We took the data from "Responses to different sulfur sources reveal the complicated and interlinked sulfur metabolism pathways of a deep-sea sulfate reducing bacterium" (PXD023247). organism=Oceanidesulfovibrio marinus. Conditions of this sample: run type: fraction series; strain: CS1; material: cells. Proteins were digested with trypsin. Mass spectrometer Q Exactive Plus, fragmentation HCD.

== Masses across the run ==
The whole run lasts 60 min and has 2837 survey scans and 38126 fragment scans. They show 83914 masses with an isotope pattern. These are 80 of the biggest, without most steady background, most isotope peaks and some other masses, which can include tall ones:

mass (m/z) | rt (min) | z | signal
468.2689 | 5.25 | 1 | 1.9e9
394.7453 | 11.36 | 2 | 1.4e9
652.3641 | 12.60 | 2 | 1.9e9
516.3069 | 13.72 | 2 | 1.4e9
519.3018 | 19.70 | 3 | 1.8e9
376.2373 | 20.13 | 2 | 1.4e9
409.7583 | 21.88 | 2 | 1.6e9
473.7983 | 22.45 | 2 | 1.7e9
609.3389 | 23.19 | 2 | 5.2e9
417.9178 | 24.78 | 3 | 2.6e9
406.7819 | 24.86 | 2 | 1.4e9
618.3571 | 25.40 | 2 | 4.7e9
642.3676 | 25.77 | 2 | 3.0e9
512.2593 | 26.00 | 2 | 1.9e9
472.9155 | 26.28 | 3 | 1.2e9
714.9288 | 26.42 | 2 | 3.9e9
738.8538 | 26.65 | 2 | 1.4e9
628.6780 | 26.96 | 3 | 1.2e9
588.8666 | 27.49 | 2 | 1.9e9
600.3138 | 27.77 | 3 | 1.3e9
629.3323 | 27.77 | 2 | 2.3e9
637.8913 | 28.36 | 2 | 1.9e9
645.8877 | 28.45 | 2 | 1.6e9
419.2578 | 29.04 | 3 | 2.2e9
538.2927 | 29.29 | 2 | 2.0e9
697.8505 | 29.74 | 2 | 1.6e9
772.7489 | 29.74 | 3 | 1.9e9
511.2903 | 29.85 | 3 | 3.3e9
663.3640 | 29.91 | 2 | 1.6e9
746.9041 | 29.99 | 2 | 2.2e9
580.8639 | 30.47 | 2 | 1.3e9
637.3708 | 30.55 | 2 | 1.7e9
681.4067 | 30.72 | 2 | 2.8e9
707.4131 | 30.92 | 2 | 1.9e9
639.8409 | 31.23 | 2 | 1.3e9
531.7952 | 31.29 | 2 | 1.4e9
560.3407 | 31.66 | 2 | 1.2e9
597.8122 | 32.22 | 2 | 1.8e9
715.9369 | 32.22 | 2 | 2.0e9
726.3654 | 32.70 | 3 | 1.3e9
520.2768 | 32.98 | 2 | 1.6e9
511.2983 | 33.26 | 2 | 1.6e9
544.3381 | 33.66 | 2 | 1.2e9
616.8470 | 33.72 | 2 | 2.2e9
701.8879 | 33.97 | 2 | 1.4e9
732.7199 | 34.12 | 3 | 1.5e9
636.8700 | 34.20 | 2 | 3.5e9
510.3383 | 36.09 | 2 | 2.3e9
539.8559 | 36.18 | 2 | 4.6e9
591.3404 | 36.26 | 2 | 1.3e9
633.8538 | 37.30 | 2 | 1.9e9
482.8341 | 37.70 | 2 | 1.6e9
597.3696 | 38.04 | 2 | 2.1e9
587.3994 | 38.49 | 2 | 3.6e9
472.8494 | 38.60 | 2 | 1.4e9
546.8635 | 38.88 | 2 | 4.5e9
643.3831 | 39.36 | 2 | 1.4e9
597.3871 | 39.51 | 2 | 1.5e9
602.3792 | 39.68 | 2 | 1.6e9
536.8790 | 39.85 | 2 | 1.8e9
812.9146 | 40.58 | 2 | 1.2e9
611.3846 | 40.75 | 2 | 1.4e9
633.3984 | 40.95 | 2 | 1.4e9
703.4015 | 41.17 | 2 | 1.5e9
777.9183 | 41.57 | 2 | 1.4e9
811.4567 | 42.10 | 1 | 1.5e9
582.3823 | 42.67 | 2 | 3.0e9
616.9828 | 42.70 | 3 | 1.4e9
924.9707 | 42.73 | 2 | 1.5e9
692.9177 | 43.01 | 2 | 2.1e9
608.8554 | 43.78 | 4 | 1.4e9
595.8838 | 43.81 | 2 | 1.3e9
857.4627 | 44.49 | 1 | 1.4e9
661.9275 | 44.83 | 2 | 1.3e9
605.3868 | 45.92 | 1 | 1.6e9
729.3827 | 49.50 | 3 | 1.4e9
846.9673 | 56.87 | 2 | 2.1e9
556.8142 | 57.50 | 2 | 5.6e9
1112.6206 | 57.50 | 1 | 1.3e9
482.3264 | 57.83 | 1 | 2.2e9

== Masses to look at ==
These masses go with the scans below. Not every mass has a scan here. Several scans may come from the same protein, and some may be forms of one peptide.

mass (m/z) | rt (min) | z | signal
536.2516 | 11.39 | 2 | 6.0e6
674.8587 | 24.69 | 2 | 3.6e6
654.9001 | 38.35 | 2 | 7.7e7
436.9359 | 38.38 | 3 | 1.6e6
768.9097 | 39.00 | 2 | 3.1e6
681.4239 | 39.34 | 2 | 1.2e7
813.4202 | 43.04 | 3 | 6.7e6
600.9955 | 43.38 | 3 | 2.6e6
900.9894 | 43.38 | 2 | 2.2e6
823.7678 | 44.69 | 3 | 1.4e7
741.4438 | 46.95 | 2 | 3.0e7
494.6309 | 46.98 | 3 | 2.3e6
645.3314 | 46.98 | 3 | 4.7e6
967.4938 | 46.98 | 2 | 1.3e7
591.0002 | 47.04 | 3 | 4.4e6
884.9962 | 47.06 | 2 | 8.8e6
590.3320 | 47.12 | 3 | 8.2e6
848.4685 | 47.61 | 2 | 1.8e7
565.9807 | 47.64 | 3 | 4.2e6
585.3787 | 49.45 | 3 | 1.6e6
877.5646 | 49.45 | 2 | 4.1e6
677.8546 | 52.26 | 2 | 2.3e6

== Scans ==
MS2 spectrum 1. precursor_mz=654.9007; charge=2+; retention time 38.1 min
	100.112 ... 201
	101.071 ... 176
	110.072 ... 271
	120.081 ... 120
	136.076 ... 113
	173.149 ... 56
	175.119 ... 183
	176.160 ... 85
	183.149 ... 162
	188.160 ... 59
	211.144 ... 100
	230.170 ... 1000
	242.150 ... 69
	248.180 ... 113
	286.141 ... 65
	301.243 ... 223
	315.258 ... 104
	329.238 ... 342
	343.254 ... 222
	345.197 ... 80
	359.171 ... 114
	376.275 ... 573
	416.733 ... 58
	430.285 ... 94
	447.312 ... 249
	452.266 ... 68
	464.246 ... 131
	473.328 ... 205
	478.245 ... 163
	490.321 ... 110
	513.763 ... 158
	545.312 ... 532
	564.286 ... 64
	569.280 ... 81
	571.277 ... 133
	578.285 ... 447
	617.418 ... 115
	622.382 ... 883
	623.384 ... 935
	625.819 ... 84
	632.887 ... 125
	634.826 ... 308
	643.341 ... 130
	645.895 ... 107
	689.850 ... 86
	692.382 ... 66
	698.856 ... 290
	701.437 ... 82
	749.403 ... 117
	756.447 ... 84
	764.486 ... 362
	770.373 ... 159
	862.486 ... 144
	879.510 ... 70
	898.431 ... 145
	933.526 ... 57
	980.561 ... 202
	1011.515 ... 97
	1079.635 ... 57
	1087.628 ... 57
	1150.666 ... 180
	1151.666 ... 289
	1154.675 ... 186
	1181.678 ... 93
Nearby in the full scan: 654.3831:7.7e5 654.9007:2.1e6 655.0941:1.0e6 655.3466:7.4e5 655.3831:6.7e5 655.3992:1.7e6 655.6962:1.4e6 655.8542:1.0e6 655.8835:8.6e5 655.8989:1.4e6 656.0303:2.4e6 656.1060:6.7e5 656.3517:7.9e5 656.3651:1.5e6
Ranking: {"[+229.1629]-VTDFGIAK[+229.1629]": "very strong, 99%"}
Peak assignments: 230.17 = whole tag, 376.28 = y1, 545.31 = b3, 764.49 = y5, 329.24 = b1, 447.31 = y2, 301.24 = a1, 980.56 = y7, 862.49 = b6, 120.08 = F immonium, 749.40 = b5, 617.42 = y4, 645.90 = precursor-H2O 2+, 430.29 = b2, 879.51 = y6, 242.15 = int GIA, 692.38 = b4, 933.53 = b7

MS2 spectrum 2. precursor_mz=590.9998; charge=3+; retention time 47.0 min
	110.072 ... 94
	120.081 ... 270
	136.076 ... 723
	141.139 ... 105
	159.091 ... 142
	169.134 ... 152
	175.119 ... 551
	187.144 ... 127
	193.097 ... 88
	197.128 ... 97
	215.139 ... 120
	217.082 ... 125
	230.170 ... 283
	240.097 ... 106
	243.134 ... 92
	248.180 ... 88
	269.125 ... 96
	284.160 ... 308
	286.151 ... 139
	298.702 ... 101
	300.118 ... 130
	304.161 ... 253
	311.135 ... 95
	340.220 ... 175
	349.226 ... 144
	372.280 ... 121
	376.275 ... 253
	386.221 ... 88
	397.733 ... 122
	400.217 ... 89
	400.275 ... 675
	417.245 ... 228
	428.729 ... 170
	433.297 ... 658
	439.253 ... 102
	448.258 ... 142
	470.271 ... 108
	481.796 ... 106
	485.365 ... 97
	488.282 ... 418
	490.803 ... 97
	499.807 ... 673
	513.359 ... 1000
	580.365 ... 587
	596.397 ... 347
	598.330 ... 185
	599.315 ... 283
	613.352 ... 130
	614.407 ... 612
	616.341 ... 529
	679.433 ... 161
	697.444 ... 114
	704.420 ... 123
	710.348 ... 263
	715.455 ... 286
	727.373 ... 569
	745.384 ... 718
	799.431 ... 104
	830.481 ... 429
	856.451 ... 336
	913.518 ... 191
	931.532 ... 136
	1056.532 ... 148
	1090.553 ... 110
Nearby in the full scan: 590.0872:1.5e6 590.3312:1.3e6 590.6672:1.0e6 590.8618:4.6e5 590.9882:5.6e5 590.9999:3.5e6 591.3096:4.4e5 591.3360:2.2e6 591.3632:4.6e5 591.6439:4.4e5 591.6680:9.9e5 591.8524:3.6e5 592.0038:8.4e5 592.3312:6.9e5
Ranking: {"[+229.1629]-TPQGWGYAVFGK[+229.1629] via the M+2 peak": "very strong, 99%"}
Peak assignments: 136.08 = Y immonium, 400.28 = a2, 433.30 = y2, 580.37 = y3, 856.45 = b6, 230.17 = whole tag, 120.08 = F immonium, 376.28 = y1, 340.22 = y4 2+, 679.43 = y4, 159.09 = W immonium, 613.35 = b4, 1090.55 = b8, 799.43 = b5

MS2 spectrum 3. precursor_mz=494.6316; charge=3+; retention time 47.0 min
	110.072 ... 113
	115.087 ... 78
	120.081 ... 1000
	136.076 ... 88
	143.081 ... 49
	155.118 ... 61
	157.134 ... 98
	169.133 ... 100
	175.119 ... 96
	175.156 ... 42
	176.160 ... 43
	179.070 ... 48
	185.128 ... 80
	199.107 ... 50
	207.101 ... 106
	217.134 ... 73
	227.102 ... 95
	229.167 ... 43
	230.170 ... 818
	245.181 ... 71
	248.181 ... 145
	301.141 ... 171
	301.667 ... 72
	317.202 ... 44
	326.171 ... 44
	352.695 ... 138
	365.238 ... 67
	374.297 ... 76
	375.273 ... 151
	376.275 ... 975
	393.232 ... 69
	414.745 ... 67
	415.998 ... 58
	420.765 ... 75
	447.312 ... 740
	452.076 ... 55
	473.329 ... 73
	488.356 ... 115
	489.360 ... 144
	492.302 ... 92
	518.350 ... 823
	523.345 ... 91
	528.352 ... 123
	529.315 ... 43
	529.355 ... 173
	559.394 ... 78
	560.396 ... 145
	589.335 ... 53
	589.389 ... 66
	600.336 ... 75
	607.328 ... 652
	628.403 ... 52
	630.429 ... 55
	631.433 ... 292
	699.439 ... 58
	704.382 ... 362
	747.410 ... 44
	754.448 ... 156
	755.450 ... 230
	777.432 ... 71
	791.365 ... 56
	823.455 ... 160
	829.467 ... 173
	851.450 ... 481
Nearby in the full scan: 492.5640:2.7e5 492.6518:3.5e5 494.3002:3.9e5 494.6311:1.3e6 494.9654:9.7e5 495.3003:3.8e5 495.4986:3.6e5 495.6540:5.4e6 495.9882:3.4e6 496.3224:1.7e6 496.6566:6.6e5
Ranking: {"[+229.1629]-YVDPFLAAK[+229.1629]": "very strong, 99%"}
Peak assignments: 120.08 = F immonium, 376.28 = y1, 518.35 = y3, 230.17 = whole tag, 447.31 = y2, 607.33 = b3, 851.45 = b5, 704.38 = b4, 631.43 = y4, 823.46 = a5, 157.13 = int LA-CO, 492.30 = b2, 136.08 = Y immonium, 185.13 = int LA, 115.09 = int AA-CO, 393.23 = b1, 365.24 = a1, 143.08 = int AA

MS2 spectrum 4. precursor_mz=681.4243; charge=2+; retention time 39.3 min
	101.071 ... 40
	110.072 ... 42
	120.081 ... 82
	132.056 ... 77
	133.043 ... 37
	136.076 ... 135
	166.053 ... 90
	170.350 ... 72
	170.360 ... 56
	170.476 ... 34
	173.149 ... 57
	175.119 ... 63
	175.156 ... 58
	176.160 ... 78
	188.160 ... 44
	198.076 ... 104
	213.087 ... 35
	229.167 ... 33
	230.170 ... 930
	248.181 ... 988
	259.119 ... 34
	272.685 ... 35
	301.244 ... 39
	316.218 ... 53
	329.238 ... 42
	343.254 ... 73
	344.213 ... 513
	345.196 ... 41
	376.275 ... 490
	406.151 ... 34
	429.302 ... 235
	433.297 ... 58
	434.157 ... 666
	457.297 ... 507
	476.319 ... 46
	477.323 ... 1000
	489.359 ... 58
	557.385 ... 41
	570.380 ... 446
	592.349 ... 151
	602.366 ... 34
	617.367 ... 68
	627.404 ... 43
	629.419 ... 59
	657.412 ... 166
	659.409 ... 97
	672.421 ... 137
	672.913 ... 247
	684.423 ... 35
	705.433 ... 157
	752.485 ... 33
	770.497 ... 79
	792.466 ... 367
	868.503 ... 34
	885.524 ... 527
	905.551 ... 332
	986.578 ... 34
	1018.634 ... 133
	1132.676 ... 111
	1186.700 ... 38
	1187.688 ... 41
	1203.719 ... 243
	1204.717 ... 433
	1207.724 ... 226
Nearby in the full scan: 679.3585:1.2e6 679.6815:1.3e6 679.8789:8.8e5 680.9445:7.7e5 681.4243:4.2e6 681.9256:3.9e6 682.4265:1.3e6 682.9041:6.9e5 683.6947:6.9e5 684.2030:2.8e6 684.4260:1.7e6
Ranking: {"[+229.1629]-NILSLDTK[+229.1629]": "very strong, 99%"}
Peak assignments: 477.32 = y2, 230.17 = whole tag, 885.52 = b6, 344.21 = b1, 457.30 = b2, 376.28 = y1, 570.38 = b3, 792.47 = y5, 905.55 = y6, 672.91 = precursor-NH3 2+, 429.30 = a2, 657.41 = b4, 705.43 = y4, 592.35 = y3, 672.42 = precursor-H2O 2+, 1018.63 = y7, 770.50 = b5, 629.42 = a4, 316.22 = a1, 868.50 = b6-NH3, 986.58 = b7, 752.49 = b5-H2O

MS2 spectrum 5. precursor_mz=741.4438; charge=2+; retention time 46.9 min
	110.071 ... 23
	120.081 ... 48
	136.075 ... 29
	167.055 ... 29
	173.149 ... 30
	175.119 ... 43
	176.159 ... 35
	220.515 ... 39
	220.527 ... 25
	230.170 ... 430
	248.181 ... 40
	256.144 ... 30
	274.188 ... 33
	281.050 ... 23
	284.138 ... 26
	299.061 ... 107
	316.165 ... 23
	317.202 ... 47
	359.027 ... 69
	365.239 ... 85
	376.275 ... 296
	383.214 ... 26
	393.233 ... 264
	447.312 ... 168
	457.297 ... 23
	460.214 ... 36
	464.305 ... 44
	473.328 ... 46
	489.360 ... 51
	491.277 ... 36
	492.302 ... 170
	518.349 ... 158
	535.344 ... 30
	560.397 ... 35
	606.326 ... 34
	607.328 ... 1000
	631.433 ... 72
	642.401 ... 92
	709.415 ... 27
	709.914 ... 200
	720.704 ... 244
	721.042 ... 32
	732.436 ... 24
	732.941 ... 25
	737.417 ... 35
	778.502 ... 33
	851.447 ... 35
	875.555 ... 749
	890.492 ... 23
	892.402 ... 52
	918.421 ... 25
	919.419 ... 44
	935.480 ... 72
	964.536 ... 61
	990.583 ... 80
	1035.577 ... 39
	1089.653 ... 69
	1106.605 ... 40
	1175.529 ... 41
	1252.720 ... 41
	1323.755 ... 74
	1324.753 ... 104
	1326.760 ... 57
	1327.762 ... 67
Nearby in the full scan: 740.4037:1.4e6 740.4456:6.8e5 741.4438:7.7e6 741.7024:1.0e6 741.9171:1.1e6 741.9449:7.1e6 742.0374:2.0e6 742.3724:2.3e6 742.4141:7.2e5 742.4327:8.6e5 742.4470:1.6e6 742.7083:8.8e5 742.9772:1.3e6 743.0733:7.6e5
Same neutral mass as scan 3, at another charge and at about the same time. Shared peaks include scan 3's b1, b2, b3, b5, y1, y2, y3 and y4.
Ranking: {"[+229.1629]-YVDPFLAAK[+229.1629]": "very strong, 99%"}
Peak assignments: 607.33 = b3, 875.56 = y6, 230.17 = whole tag, 376.28 = y1, 393.23 = b1, 492.30 = b2, 447.31 = y2, 518.35 = y3, 365.24 = a1, 990.58 = y7, 631.43 = y4, 1089.65 = y8, 964.54 = b6, 120.08 = F immonium, 464.31 = a2, 1106.61 = b8, 1035.58 = b7, 851.45 = b5, 778.50 = y5, 136.08 = Y immonium, 732.94 = precursor-H2O 2+ M+1, 732.44 = precursor-H2O 2+

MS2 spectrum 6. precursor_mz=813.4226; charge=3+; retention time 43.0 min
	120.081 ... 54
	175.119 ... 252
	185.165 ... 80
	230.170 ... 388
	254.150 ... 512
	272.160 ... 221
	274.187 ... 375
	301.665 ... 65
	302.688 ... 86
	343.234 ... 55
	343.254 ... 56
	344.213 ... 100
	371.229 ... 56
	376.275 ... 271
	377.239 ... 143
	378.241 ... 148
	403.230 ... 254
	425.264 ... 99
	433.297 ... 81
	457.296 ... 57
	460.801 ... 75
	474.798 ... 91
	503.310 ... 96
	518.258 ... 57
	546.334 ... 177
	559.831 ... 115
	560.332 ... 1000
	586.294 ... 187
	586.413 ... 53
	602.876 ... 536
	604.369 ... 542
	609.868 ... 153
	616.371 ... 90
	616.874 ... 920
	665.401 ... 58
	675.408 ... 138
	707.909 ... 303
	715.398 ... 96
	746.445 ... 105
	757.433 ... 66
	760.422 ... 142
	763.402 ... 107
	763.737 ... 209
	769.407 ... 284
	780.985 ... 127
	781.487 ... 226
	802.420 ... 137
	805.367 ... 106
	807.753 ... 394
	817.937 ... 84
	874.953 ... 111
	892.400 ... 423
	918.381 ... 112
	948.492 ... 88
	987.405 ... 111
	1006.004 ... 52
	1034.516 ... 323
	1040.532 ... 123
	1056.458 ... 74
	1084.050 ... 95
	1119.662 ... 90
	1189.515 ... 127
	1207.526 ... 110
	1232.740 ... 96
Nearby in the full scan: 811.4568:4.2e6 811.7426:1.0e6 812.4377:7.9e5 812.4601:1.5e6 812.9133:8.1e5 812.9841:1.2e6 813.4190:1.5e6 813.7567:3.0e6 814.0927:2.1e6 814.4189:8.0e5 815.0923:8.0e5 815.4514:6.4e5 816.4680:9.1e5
Ranking: {"ASLVGDFNDWDK[+229.1629]DAAPMK[+229.1629]": "very strong, 99%"}
Peak assignments: 604.37 = y3, 254.15 = b3-H2O, 230.17 = whole tag, 1034.52 = y14 2+, 376.28 = y1, 272.16 = b3, 609.87 = y7 2+, 760.42 = y9 2+, 675.41 = y4, 874.95 = y11 2+, 746.45 = y5, 1084.05 = y15 2+, 948.49 = y12 2+, 302.69 = y3 2+, 817.94 = y10 2+, 371.23 = b4, 343.23 = a4, 120.08 = F immonium, 1006.00 = y13 2+

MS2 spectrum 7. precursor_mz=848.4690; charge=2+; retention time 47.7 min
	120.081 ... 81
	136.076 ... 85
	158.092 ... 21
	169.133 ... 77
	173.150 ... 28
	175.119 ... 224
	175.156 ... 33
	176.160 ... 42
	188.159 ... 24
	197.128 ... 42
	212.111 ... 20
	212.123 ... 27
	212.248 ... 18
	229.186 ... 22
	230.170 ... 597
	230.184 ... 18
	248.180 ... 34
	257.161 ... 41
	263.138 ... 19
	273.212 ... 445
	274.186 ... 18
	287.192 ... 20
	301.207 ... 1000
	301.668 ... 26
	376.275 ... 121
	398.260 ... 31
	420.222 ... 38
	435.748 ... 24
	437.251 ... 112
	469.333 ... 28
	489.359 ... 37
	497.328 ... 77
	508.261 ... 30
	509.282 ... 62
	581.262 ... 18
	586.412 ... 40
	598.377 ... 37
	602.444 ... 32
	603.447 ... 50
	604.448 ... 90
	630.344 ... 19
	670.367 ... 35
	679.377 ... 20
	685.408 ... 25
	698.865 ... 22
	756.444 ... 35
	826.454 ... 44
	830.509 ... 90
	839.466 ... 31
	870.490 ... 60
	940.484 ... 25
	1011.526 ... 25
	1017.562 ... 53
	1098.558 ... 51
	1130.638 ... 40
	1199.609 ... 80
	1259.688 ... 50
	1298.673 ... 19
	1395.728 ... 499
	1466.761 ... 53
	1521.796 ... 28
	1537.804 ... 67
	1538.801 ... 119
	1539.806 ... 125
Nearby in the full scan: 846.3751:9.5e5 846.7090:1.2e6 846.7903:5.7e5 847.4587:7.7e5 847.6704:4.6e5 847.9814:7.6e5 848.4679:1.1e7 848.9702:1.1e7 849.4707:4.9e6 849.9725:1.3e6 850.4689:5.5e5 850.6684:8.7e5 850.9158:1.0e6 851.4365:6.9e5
Ranking: {"[+229.1629]-APVTSANFLEYVR": "very strong, 99%"}
Peak assignments: 301.21 = b1, 230.17 = whole tag, 1395.73 = y12, 273.21 = a1, 175.12 = y1, 437.25 = y3, 136.08 = Y immonium, 120.08 = F immonium, 1199.61 = y10, 169.13 = int PV-CO, 497.33 = b3, 870.49 = b7, 1017.56 = b8, 1098.56 = y9, 1259.69 = b10, 826.45 = y6, 197.13 = int PV, 257.16 = y2-NH3, 1130.64 = b9, 420.22 = y3-NH3, 598.38 = b4, 756.44 = b6, 398.26 = b2, 839.47 = precursor-H2O 2+, 469.33 = a3, 685.41 = b5, 940.48 = y7, 1011.53 = y8, 158.09 = y1-NH3, 679.38 = y5, 263.14 = int YV, 1298.67 = y11, 274.19 = y2

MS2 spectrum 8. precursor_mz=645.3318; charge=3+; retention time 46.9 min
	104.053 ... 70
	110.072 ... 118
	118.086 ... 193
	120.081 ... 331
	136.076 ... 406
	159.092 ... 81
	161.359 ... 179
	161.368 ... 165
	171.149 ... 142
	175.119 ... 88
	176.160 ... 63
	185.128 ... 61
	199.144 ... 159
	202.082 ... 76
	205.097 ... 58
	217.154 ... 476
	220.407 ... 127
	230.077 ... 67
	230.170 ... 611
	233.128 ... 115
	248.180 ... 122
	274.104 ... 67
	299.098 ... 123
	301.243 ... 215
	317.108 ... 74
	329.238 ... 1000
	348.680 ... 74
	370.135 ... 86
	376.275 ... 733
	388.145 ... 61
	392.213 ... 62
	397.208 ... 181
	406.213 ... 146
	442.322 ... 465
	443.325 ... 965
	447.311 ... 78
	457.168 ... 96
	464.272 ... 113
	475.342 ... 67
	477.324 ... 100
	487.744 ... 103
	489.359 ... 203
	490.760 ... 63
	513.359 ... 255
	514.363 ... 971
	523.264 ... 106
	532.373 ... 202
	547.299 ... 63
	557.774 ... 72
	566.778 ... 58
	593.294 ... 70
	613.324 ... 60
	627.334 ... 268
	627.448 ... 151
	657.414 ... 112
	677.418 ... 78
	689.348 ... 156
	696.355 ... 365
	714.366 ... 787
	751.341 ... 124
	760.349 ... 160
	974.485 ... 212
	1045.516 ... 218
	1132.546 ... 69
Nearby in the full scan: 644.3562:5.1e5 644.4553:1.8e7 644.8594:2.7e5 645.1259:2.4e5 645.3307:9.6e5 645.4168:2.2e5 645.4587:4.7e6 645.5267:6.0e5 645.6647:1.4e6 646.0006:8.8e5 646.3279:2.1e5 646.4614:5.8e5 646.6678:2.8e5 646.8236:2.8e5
Ranking: {"[+229.1629]-YAYSPYASADNSVVVV": "very strong, 99%"}
Peak assignments: 714.37 = b4, 230.17 = whole tag, 217.15 = y2, 136.08 = Y immonium, 696.36 = b4-H2O, 627.33 = b3, 1045.52 = b7, 974.49 = b6, 118.09 = y1, 199.14 = y2-H2O, 299.10 = int DNS-H2O, 464.27 = b2, 317.11 = int DNS, 1132.55 = b8, 274.10 = int SAD, 388.15 = int SADN

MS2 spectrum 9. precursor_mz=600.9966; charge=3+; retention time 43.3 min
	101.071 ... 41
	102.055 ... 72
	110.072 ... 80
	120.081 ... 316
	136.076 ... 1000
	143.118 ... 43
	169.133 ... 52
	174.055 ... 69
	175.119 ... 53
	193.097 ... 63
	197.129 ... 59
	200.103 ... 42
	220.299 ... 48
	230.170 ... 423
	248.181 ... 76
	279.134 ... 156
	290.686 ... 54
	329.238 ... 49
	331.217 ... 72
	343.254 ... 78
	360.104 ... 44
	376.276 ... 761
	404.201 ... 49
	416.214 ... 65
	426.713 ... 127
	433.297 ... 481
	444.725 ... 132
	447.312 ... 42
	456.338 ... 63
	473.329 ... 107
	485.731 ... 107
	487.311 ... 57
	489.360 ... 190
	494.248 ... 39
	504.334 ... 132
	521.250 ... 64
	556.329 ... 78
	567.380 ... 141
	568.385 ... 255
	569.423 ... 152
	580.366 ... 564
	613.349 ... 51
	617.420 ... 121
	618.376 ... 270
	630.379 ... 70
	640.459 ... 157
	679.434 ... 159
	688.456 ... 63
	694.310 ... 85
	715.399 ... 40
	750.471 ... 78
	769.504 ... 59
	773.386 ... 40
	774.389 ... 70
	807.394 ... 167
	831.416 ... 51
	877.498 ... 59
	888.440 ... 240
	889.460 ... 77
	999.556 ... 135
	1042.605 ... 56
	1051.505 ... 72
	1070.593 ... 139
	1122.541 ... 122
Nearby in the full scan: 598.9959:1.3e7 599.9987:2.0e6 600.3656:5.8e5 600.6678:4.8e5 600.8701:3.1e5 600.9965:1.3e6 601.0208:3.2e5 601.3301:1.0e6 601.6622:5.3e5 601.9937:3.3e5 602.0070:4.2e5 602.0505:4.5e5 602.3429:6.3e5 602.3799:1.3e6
Ranking: {"[+229.1629]-TPQGW[+31.9898]GYAVFGK[+229.1629]": "strong, 90%"}
Peak assignments: 136.08 = Y immonium, 376.28 = y1, 580.37 = y3, 433.30 = y2, 230.17 = whole tag, 120.08 = F immonium, 888.44 = b6, 679.43 = y4, 1122.54 = b8, 556.33 = b3, 750.47 = y5, 1051.51 = b7, 331.22 = b1, 290.69 = y3 2+, 613.35 = b4, 831.42 = b5, 101.07 = Q immonium

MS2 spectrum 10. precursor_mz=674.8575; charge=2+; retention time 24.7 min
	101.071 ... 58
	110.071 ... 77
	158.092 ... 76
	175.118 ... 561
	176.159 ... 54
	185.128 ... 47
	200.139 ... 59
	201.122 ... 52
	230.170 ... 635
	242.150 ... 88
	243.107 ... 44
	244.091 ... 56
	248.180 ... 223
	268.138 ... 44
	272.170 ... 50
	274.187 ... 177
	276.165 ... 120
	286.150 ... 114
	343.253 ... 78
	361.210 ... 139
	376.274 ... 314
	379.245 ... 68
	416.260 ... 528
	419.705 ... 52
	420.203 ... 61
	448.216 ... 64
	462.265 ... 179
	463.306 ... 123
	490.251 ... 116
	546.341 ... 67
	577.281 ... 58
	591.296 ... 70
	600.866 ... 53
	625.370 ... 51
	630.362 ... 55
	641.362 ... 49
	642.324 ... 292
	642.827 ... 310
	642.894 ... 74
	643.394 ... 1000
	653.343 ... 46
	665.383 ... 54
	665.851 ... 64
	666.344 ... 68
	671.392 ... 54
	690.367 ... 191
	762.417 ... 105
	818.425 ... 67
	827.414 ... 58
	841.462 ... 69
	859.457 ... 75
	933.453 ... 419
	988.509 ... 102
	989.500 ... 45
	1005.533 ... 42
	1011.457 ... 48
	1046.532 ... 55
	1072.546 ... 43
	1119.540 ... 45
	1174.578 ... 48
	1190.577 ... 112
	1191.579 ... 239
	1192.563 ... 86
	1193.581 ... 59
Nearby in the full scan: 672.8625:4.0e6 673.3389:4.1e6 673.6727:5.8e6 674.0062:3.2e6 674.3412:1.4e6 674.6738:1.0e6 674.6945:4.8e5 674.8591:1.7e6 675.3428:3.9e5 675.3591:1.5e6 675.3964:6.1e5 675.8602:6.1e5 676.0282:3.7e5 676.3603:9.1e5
Ranking: {"[+229.1629]-METVQDLQR": "very strong, 99%"}
Peak assignments: 230.17 = whole tag, 175.12 = y1, 416.26 = y3, 933.45 = b6, 642.32 = y5-NH3, 690.37 = b4, 361.21 = b1, 490.25 = b2, 286.15 = y2-NH3, 988.51 = y8, 158.09 = y1-NH3, 859.46 = y7, 591.30 = b3, 666.34 = precursor-NH3 2+, 818.43 = b5, 665.85 = precursor-H2O 2+, 101.07 = Q immonium, 1046.53 = b7

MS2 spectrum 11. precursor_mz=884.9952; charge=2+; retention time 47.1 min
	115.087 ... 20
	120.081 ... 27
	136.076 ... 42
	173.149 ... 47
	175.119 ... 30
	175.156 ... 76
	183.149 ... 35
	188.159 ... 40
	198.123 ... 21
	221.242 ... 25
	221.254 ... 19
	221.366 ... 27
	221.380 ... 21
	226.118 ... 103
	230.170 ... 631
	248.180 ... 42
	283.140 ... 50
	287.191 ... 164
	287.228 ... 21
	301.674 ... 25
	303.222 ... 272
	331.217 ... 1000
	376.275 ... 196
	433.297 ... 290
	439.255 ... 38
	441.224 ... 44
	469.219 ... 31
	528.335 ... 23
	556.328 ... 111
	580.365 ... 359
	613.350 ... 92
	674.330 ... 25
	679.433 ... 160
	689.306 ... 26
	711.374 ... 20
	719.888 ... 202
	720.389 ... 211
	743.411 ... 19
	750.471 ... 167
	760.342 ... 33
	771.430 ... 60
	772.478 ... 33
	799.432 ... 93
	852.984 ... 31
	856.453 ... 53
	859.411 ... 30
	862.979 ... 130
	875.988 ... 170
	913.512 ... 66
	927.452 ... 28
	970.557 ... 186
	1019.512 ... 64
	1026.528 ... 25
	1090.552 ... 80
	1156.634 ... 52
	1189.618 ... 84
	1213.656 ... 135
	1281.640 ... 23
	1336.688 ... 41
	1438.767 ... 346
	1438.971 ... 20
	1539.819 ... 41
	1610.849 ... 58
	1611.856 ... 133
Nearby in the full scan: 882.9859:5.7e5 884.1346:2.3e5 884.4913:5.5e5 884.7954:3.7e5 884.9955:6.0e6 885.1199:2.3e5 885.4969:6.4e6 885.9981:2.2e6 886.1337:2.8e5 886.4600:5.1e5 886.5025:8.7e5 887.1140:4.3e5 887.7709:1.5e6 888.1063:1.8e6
Against scan 9, this peptide measures about 31.99 Da lighter. Recurring here: that scan's b1, b3, b4, y1, y2, y3, y4 and y5. Moved by the same mass: that scan's b5 to 799.43, b6 to 856.45, b7 to 1019.51, b8 to 1090.55.
Ranking: {"[+229.1629]-TPQGWGYAVFGK[+229.1629]": "very strong, 99%"}
Peak assignments: 331.22 = b1, 230.17 = whole tag, 580.37 = y3, 1438.77 = y11, 433.30 = y2, 303.22 = a1, 720.39 = y11 2+ M+1, 719.89 = y11 2+, 376.28 = y1, 970.56 = y7, 875.99 = precursor-H2O 2+, 750.47 = y5, 679.43 = y4, 1213.66 = y9, 556.33 = b3, 226.12 = int PQ, 799.43 = b5, 613.35 = b4, 1189.62 = b9, 1090.55 = b8, 1019.51 = b7, 771.43 = a5, 856.45 = b6, 1156.63 = y8, 283.14 = int PQG, 136.08 = Y immonium, 1336.69 = b10, 469.22 = int PQGW, 120.08 = F immonium, 689.31 = int PQGWGY, 528.34 = a3, 198.12 = int PQ-CO, 711.37 = y11-NH3 2+

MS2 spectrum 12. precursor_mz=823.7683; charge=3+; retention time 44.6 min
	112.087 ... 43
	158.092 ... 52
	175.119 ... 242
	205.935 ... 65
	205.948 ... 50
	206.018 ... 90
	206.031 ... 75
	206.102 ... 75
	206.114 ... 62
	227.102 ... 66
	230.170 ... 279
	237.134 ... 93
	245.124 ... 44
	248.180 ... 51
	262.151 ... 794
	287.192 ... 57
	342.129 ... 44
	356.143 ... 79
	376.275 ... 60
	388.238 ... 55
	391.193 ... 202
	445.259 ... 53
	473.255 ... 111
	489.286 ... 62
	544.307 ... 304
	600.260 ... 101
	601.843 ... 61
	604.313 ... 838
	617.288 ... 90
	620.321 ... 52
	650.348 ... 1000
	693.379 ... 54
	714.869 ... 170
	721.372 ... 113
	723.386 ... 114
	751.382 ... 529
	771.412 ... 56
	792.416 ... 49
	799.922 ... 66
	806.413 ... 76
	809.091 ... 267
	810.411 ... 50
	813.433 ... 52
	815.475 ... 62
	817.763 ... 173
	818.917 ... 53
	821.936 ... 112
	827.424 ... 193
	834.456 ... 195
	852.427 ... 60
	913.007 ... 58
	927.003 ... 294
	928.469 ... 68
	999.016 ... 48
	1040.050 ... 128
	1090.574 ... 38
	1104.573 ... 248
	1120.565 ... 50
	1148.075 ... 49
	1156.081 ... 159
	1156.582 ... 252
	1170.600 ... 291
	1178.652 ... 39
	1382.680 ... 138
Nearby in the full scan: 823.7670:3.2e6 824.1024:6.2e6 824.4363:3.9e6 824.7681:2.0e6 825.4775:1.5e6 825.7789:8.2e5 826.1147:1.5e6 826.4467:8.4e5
Ranking: {"[+229.1629]-GGEFTLPRPDELTPLPEESR": "very strong, 99%"}
Peak assignments: 650.35 = b10 2+, 262.15 = y2, 544.31 = b8 2+, 927.00 = b15 2+, 1170.60 = y10, 230.17 = whole tag, 1104.57 = b18 2+, 175.12 = y1, 391.19 = y3, 834.46 = b6, 827.42 = y7, 817.76 = precursor-H2O 3+, 714.87 = b11 2+, 1382.68 = y12, 1040.05 = b17 2+, 721.37 = b5, 821.94 = b13 2+, 473.26 = b3, 600.26 = y5-NH3, 617.29 = y5, 356.14 = int PEE, 928.47 = y8, 227.10 = int PE, 287.19 = b1, 771.41 = b12 2+, 693.38 = a5, 445.26 = a3, 158.09 = y1-NH3, 620.32 = b4, 999.02 = y17 2+, 342.13 = int PDE, 245.12 = y2-NH3, 112.09 = R-NH3 immonium

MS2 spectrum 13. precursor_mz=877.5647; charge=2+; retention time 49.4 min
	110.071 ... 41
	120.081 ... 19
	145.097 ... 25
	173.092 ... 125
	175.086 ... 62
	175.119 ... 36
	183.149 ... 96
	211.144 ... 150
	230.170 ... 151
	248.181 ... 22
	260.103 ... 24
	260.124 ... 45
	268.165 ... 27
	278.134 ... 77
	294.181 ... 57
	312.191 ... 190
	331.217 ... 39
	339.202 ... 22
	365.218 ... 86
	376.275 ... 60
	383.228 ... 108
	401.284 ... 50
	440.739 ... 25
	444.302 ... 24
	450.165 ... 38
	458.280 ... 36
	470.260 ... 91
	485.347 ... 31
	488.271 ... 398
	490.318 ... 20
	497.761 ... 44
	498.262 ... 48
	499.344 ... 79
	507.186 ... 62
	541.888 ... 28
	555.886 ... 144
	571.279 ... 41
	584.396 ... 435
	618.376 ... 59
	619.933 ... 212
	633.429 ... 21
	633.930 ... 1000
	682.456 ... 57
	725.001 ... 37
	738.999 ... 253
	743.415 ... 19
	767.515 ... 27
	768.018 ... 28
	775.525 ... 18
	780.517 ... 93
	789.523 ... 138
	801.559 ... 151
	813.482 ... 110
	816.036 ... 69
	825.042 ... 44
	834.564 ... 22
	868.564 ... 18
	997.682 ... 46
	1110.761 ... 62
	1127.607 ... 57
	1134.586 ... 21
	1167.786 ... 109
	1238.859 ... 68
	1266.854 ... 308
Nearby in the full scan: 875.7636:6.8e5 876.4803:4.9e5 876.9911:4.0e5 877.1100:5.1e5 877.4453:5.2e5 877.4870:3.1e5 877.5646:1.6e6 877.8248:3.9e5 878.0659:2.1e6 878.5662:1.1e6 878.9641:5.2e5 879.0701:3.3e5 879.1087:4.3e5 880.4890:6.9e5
Ranking: {"[+229.1629]-TLK[+229.1629]PVIGVPLTAS": "very strong, 99%"}
Peak assignments: 633.93 = b8 2+, 584.40 = b7 2+, 488.27 = y5, 1266.85 = b8, 739.00 = b10 2+, 312.19 = int PLT, 230.17 = whole tag, 801.56 = b3, 211.14 = int PL, 555.89 = b6 2+, 789.52 = b11 2+, 173.09 = int TA, 1167.79 = b7, 383.23 = int PLTA, 183.15 = int PL-CO, 780.52 = b11-H2O 2+, 470.26 = y5-H2O, 278.13 = y3, 816.04 = b12-H2O 2+, 1238.86 = a8, 1110.76 = b6, 682.46 = b9 2+, 294.18 = int PLT-H2O, 997.68 = b5, 260.12 = y3-H2O, 825.04 = b12 2+, 331.22 = b1, 145.10 = int TA-CO, 444.30 = b2, 868.56 = precursor-H2O 2+

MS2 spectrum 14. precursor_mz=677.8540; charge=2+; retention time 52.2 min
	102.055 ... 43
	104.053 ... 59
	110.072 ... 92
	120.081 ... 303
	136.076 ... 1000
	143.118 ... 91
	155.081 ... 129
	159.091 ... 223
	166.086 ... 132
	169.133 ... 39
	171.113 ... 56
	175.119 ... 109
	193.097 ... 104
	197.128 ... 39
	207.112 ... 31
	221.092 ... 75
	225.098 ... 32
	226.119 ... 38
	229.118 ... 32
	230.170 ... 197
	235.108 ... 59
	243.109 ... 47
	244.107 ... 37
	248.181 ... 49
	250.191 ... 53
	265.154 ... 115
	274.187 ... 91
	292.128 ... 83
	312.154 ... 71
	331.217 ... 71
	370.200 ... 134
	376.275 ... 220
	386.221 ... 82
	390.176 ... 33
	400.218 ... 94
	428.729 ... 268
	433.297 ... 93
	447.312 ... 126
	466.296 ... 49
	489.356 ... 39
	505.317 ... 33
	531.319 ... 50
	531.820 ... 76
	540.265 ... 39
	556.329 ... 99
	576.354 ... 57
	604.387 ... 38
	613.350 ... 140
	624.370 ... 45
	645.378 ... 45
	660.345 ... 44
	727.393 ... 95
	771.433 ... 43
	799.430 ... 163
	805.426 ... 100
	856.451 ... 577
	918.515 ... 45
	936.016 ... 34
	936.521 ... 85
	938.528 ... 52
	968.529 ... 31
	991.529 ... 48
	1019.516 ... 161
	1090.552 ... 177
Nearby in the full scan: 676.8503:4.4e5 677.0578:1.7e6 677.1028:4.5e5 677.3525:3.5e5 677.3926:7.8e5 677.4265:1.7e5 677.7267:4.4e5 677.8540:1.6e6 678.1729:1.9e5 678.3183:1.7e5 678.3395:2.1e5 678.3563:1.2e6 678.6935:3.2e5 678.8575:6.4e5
Relative to scan 11, the neutral mass is about 414.28 Da lighter. The peaks in common include scan 11's b1, b3, b4, b5, b6, b7 and b8. Shifted by that mass: that scan's y3 to 166.09 (y1 here), y4 to 265.15 (y2 here).
Ranking: {"[+229.1629]-TPQGWGYAVF": "very strong, 99%"}
Peak assignments: 136.08 = Y immonium, 856.45 = b6, 120.08 = F immonium, 159.09 = W immonium, 230.17 = whole tag, 1090.55 = b8, 799.43 = b5, 1019.52 = b7, 613.35 = b4, 166.09 = y1, 265.15 = y2, 193.10 = int GY-CO, 556.33 = b3, 143.12 = int AV-CO, 292.13 = int GYA, 221.09 = int GY, 331.22 = b1, 235.11 = int YA, 171.11 = int AV, 771.43 = a5, 226.12 = int PQ, 244.11 = int GW, 207.11 = int YA-CO

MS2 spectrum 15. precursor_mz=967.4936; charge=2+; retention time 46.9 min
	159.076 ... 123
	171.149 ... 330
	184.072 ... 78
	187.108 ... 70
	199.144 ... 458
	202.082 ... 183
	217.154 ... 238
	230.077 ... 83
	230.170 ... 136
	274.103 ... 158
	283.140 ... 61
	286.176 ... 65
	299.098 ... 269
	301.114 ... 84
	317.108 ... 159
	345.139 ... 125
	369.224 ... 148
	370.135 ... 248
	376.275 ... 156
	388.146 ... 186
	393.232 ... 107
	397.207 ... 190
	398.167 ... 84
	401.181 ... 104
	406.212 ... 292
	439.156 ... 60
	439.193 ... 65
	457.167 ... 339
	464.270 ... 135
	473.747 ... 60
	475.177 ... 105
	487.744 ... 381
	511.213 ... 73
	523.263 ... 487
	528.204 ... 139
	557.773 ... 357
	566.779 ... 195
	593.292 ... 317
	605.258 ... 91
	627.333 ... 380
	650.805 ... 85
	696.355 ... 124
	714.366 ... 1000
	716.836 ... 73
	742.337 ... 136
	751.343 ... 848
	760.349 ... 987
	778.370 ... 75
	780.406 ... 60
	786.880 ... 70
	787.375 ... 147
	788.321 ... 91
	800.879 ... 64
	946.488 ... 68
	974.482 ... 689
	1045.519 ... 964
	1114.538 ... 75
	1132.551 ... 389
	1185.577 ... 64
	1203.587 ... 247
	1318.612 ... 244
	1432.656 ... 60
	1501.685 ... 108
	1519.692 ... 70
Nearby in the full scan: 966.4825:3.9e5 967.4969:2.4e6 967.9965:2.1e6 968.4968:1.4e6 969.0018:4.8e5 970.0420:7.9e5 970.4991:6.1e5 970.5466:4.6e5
Same neutral mass as scan 8, in a different charge state and at about the same time. Shared peaks include scan 8's b2, b3, b4, b6, b7, b8 and y2.
Ranking: {"[+229.1629]-YAYSPYASADNSVVVV": "very strong, 99%"}
Peak assignments: 714.37 = b4, 1045.52 = b7, 974.48 = b6, 199.14 = y2-H2O, 1132.55 = b8, 627.33 = b3, 299.10 = int DNS-H2O, 1203.59 = b9, 1318.61 = b10, 217.15 = y2, 388.15 = int SADN, 317.11 = int DNS, 274.10 = int SAD, 230.17 = whole tag, 464.27 = b2, 345.14 = int ASAD, 696.36 = b4-H2O, 1501.69 = b12-H2O, 393.23 = b1, 605.26 = int PYASAD, 301.11 = int ADN, 1114.54 = b8-H2O, 1519.69 = b12, 946.49 = a6, 286.18 = int SVV, 1185.58 = b9-H2O, 1432.66 = b11

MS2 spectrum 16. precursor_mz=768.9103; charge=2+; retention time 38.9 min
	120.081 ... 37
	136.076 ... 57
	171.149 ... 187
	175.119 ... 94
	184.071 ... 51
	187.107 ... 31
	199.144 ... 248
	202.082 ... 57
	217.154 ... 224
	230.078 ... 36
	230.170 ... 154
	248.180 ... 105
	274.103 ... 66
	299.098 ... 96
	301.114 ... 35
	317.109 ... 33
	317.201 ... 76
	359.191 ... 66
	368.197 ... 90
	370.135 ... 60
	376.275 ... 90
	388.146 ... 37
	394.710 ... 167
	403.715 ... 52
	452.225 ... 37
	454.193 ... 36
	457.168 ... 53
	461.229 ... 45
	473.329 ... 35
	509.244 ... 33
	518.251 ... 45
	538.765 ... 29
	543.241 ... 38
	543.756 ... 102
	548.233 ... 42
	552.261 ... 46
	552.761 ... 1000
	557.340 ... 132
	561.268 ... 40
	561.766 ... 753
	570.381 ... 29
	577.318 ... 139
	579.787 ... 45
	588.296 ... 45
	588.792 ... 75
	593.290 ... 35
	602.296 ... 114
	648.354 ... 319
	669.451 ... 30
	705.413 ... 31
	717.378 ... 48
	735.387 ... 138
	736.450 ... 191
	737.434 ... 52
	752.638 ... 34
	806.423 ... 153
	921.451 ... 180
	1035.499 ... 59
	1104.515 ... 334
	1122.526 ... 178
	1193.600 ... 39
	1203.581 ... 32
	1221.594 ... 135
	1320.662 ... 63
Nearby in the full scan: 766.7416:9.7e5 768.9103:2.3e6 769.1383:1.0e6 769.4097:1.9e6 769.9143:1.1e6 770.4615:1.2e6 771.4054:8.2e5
Against scan 15, this peptide measures about 397.17 Da lighter. Recurring here: scan 15's y2. Moved by the same mass: scan 15's b4 to 317.20 (b1 here), b6 to 577.32 (b3 here), b7 to 648.35 (b4 here), b8 to 735.39 (b5 here), b9 to 806.42 (b6 here).
Ranking: {"[+229.1629]-SPYASADNSVVVV": "very strong, 99%"}
Peak assignments: 1104.52 = b9-H2O, 648.35 = b4, 199.14 = y2-H2O, 217.15 = y2, 921.45 = b7, 1122.53 = b9, 230.17 = whole tag, 806.42 = b6, 577.32 = b3, 735.39 = b5, 1221.59 = b10, 299.10 = int DNS-H2O, 317.20 = b1, 274.10 = int SAD, 1320.66 = b11, 1035.50 = b8, 136.08 = Y immonium, 717.38 = b5-H2O, 1193.60 = a10, 388.15 = int SADN, 301.11 = int ADN, 317.11 = int DNS, 1203.58 = b10-H2O

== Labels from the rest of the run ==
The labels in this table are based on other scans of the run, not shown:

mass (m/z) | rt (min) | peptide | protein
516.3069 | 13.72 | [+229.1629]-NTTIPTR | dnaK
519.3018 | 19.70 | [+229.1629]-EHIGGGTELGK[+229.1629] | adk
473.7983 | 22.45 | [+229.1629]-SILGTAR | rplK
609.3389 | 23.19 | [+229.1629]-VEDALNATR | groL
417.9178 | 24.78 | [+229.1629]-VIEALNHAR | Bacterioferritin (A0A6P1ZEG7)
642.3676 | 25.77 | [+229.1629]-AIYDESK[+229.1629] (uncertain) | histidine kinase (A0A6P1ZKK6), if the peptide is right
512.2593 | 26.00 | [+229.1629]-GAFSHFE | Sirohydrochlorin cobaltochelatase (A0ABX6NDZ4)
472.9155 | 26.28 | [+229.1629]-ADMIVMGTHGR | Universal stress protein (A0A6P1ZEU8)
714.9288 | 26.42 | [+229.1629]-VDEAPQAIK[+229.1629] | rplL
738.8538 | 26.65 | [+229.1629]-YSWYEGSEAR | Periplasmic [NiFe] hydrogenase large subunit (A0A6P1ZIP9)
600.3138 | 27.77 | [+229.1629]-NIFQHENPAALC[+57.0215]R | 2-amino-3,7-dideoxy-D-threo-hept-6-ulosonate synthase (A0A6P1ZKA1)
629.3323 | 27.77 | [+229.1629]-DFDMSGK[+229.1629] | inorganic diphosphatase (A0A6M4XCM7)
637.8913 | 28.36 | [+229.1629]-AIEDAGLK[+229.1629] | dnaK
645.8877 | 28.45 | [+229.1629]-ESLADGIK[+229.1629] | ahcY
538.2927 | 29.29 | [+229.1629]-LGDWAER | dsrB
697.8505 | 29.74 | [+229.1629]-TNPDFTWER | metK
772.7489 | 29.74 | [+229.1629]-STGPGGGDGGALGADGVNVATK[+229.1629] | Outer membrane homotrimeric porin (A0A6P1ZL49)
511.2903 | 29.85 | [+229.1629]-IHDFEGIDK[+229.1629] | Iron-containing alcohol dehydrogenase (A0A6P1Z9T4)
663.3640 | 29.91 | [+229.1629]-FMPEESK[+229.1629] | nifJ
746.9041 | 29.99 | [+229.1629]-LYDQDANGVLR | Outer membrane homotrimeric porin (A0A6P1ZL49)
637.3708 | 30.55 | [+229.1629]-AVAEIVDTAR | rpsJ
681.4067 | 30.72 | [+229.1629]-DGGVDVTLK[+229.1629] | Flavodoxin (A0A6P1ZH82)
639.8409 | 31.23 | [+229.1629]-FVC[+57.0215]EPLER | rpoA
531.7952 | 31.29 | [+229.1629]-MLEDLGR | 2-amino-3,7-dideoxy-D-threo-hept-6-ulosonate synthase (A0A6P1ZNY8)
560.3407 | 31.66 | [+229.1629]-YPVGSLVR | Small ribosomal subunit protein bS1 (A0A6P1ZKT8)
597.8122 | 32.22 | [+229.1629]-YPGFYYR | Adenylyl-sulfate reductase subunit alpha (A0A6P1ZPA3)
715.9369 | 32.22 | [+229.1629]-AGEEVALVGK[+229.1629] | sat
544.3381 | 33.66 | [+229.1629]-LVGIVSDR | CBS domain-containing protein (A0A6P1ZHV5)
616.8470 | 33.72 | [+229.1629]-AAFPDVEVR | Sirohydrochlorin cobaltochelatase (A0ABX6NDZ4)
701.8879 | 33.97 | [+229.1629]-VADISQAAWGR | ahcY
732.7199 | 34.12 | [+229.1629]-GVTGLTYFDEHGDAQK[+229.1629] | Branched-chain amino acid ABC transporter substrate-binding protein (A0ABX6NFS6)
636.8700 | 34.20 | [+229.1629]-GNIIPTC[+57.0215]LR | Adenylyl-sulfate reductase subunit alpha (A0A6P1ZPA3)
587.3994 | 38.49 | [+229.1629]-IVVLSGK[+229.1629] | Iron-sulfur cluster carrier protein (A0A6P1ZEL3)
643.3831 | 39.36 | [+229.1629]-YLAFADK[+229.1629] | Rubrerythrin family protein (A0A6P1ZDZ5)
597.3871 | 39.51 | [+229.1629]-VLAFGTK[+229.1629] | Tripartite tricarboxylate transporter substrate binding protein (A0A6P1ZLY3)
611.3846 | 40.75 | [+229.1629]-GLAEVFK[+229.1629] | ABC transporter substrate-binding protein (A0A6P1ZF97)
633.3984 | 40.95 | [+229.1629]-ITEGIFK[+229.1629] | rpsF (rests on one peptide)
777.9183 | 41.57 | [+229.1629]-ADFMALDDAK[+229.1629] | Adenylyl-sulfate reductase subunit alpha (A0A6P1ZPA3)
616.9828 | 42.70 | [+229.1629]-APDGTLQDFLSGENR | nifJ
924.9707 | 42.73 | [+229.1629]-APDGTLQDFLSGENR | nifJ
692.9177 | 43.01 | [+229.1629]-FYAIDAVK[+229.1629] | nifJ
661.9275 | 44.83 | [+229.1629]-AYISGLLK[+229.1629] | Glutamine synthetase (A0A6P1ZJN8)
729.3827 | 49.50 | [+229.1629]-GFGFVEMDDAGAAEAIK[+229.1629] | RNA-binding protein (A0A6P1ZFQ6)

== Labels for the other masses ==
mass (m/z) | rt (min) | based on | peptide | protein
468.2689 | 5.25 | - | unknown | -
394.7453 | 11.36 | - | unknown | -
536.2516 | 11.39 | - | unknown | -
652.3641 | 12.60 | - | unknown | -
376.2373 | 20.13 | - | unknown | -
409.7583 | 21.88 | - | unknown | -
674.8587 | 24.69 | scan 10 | [+229.1629]-METVQDLQR | F-type H+-transporting ATPase subunit gamma (A0A6P1ZCM6)
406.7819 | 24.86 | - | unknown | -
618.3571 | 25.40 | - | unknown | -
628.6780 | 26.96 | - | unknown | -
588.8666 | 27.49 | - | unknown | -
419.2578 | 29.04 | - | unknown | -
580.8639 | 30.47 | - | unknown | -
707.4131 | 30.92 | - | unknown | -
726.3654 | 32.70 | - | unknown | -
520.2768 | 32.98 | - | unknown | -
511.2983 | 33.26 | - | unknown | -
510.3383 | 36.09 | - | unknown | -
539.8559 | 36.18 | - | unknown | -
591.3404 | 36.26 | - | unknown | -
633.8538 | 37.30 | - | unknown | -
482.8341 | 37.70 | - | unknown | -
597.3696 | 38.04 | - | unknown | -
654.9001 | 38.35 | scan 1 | [+229.1629]-VTDFGIAK[+229.1629] | Serine/threonine protein kinase (A0ABX6NGU4)
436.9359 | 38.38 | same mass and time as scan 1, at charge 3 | [+229.1629]-VTDFGIAK[+229.1629] | Serine/threonine protein kinase (A0ABX6NGU4)
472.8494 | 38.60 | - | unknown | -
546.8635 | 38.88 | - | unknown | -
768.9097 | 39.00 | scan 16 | [+229.1629]-SPYASADNSVVVV | Glycoside hydrolase (A0A6P1ZKJ4)
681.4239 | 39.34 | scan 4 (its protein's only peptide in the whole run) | [+229.1629]-NILSLDTK[+229.1629] | HlyC/CorC family transporter (A0ABX6NCX0) (rests on one peptide)
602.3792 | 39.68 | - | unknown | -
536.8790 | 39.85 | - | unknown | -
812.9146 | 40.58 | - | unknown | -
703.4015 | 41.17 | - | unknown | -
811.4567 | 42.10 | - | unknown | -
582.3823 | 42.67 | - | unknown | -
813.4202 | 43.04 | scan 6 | ASLVGDFNDWDK[+229.1629]DAAPMK[+229.1629] | Glycoside hydrolase (A0A6P1ZKJ4)
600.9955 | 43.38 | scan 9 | [+229.1629]-TPQGW[+31.9898]GYAVFGK[+229.1629] | Peptidyl-prolyl cis-trans isomerase (A0A6P1ZFC3)
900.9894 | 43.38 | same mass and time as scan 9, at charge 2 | [+229.1629]-TPQGW[+31.9898]GYAVFGK[+229.1629] | Peptidyl-prolyl cis-trans isomerase (A0A6P1ZFC3)
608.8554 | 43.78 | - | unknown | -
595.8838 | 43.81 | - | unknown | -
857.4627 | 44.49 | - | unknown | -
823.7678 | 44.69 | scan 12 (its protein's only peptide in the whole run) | [+229.1629]-GGEFTLPRPDELTPLPEESR | Radical SAM protein (A0A6P1ZBI0) (rests on one peptide)
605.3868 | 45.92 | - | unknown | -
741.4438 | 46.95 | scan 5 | [+229.1629]-YVDPFLAAK[+229.1629] | Serine/threonine protein kinase (A0ABX6NGU4)
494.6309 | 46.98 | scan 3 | [+229.1629]-YVDPFLAAK[+229.1629] | Serine/threonine protein kinase (A0ABX6NGU4)
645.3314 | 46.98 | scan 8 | [+229.1629]-YAYSPYASADNSVVVV | Glycoside hydrolase (A0A6P1ZKJ4)
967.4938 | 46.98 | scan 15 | [+229.1629]-YAYSPYASADNSVVVV | Glycoside hydrolase (A0A6P1ZKJ4)
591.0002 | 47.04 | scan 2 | [+229.1629]-TPQGWGYAVFGK[+229.1629] via the M+2 peak | Peptidyl-prolyl cis-trans isomerase (A0A6P1ZFC3)
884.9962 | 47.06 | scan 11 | [+229.1629]-TPQGWGYAVFGK[+229.1629] | Peptidyl-prolyl cis-trans isomerase (A0A6P1ZFC3)
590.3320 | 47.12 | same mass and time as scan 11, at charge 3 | [+229.1629]-TPQGWGYAVFGK[+229.1629] | Peptidyl-prolyl cis-trans isomerase (A0A6P1ZFC3)
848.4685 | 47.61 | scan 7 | [+229.1629]-APVTSANFLEYVR | Peptidyl-prolyl cis-trans isomerase (A0A6P1ZFC3)
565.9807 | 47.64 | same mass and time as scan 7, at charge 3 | [+229.1629]-APVTSANFLEYVR | Peptidyl-prolyl cis-trans isomerase (A0A6P1ZFC3)
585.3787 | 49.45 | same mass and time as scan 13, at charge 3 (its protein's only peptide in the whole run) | [+229.1629]-TLK[+229.1629]PVIGVPLTAS | purE (rests on one peptide)
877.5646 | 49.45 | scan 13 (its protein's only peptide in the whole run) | [+229.1629]-TLK[+229.1629]PVIGVPLTAS | purE (rests on one peptide)
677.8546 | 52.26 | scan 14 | [+229.1629]-TPQGWGYAVF | Peptidyl-prolyl cis-trans isomerase (A0A6P1ZFC3)
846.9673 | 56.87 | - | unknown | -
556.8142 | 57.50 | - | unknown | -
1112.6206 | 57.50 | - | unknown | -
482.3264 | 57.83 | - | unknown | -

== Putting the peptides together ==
- Scans 1, 3 and 5: 2 peptides of Serine/threonine protein kinase (E8L03_11370, A0ABX6NGU4). These scans cover residues 105-113 and 153-160 of its 362 residues.
- Scans 2, 7, 9, 11 and 14: 3 peptides of Peptidyl-prolyl cis-trans isomerase (DQK91_13700, A0A6P1ZFC3). These scans cover residues 20-32 and 114-125 of its 168 residues.
- Scans 6, 8, 15 and 16: 3 peptides of Glycoside hydrolase (DQK91_09300, A0A6P1ZKJ4). These scans cover residues 31-48 and 87-102 of its 102 residues.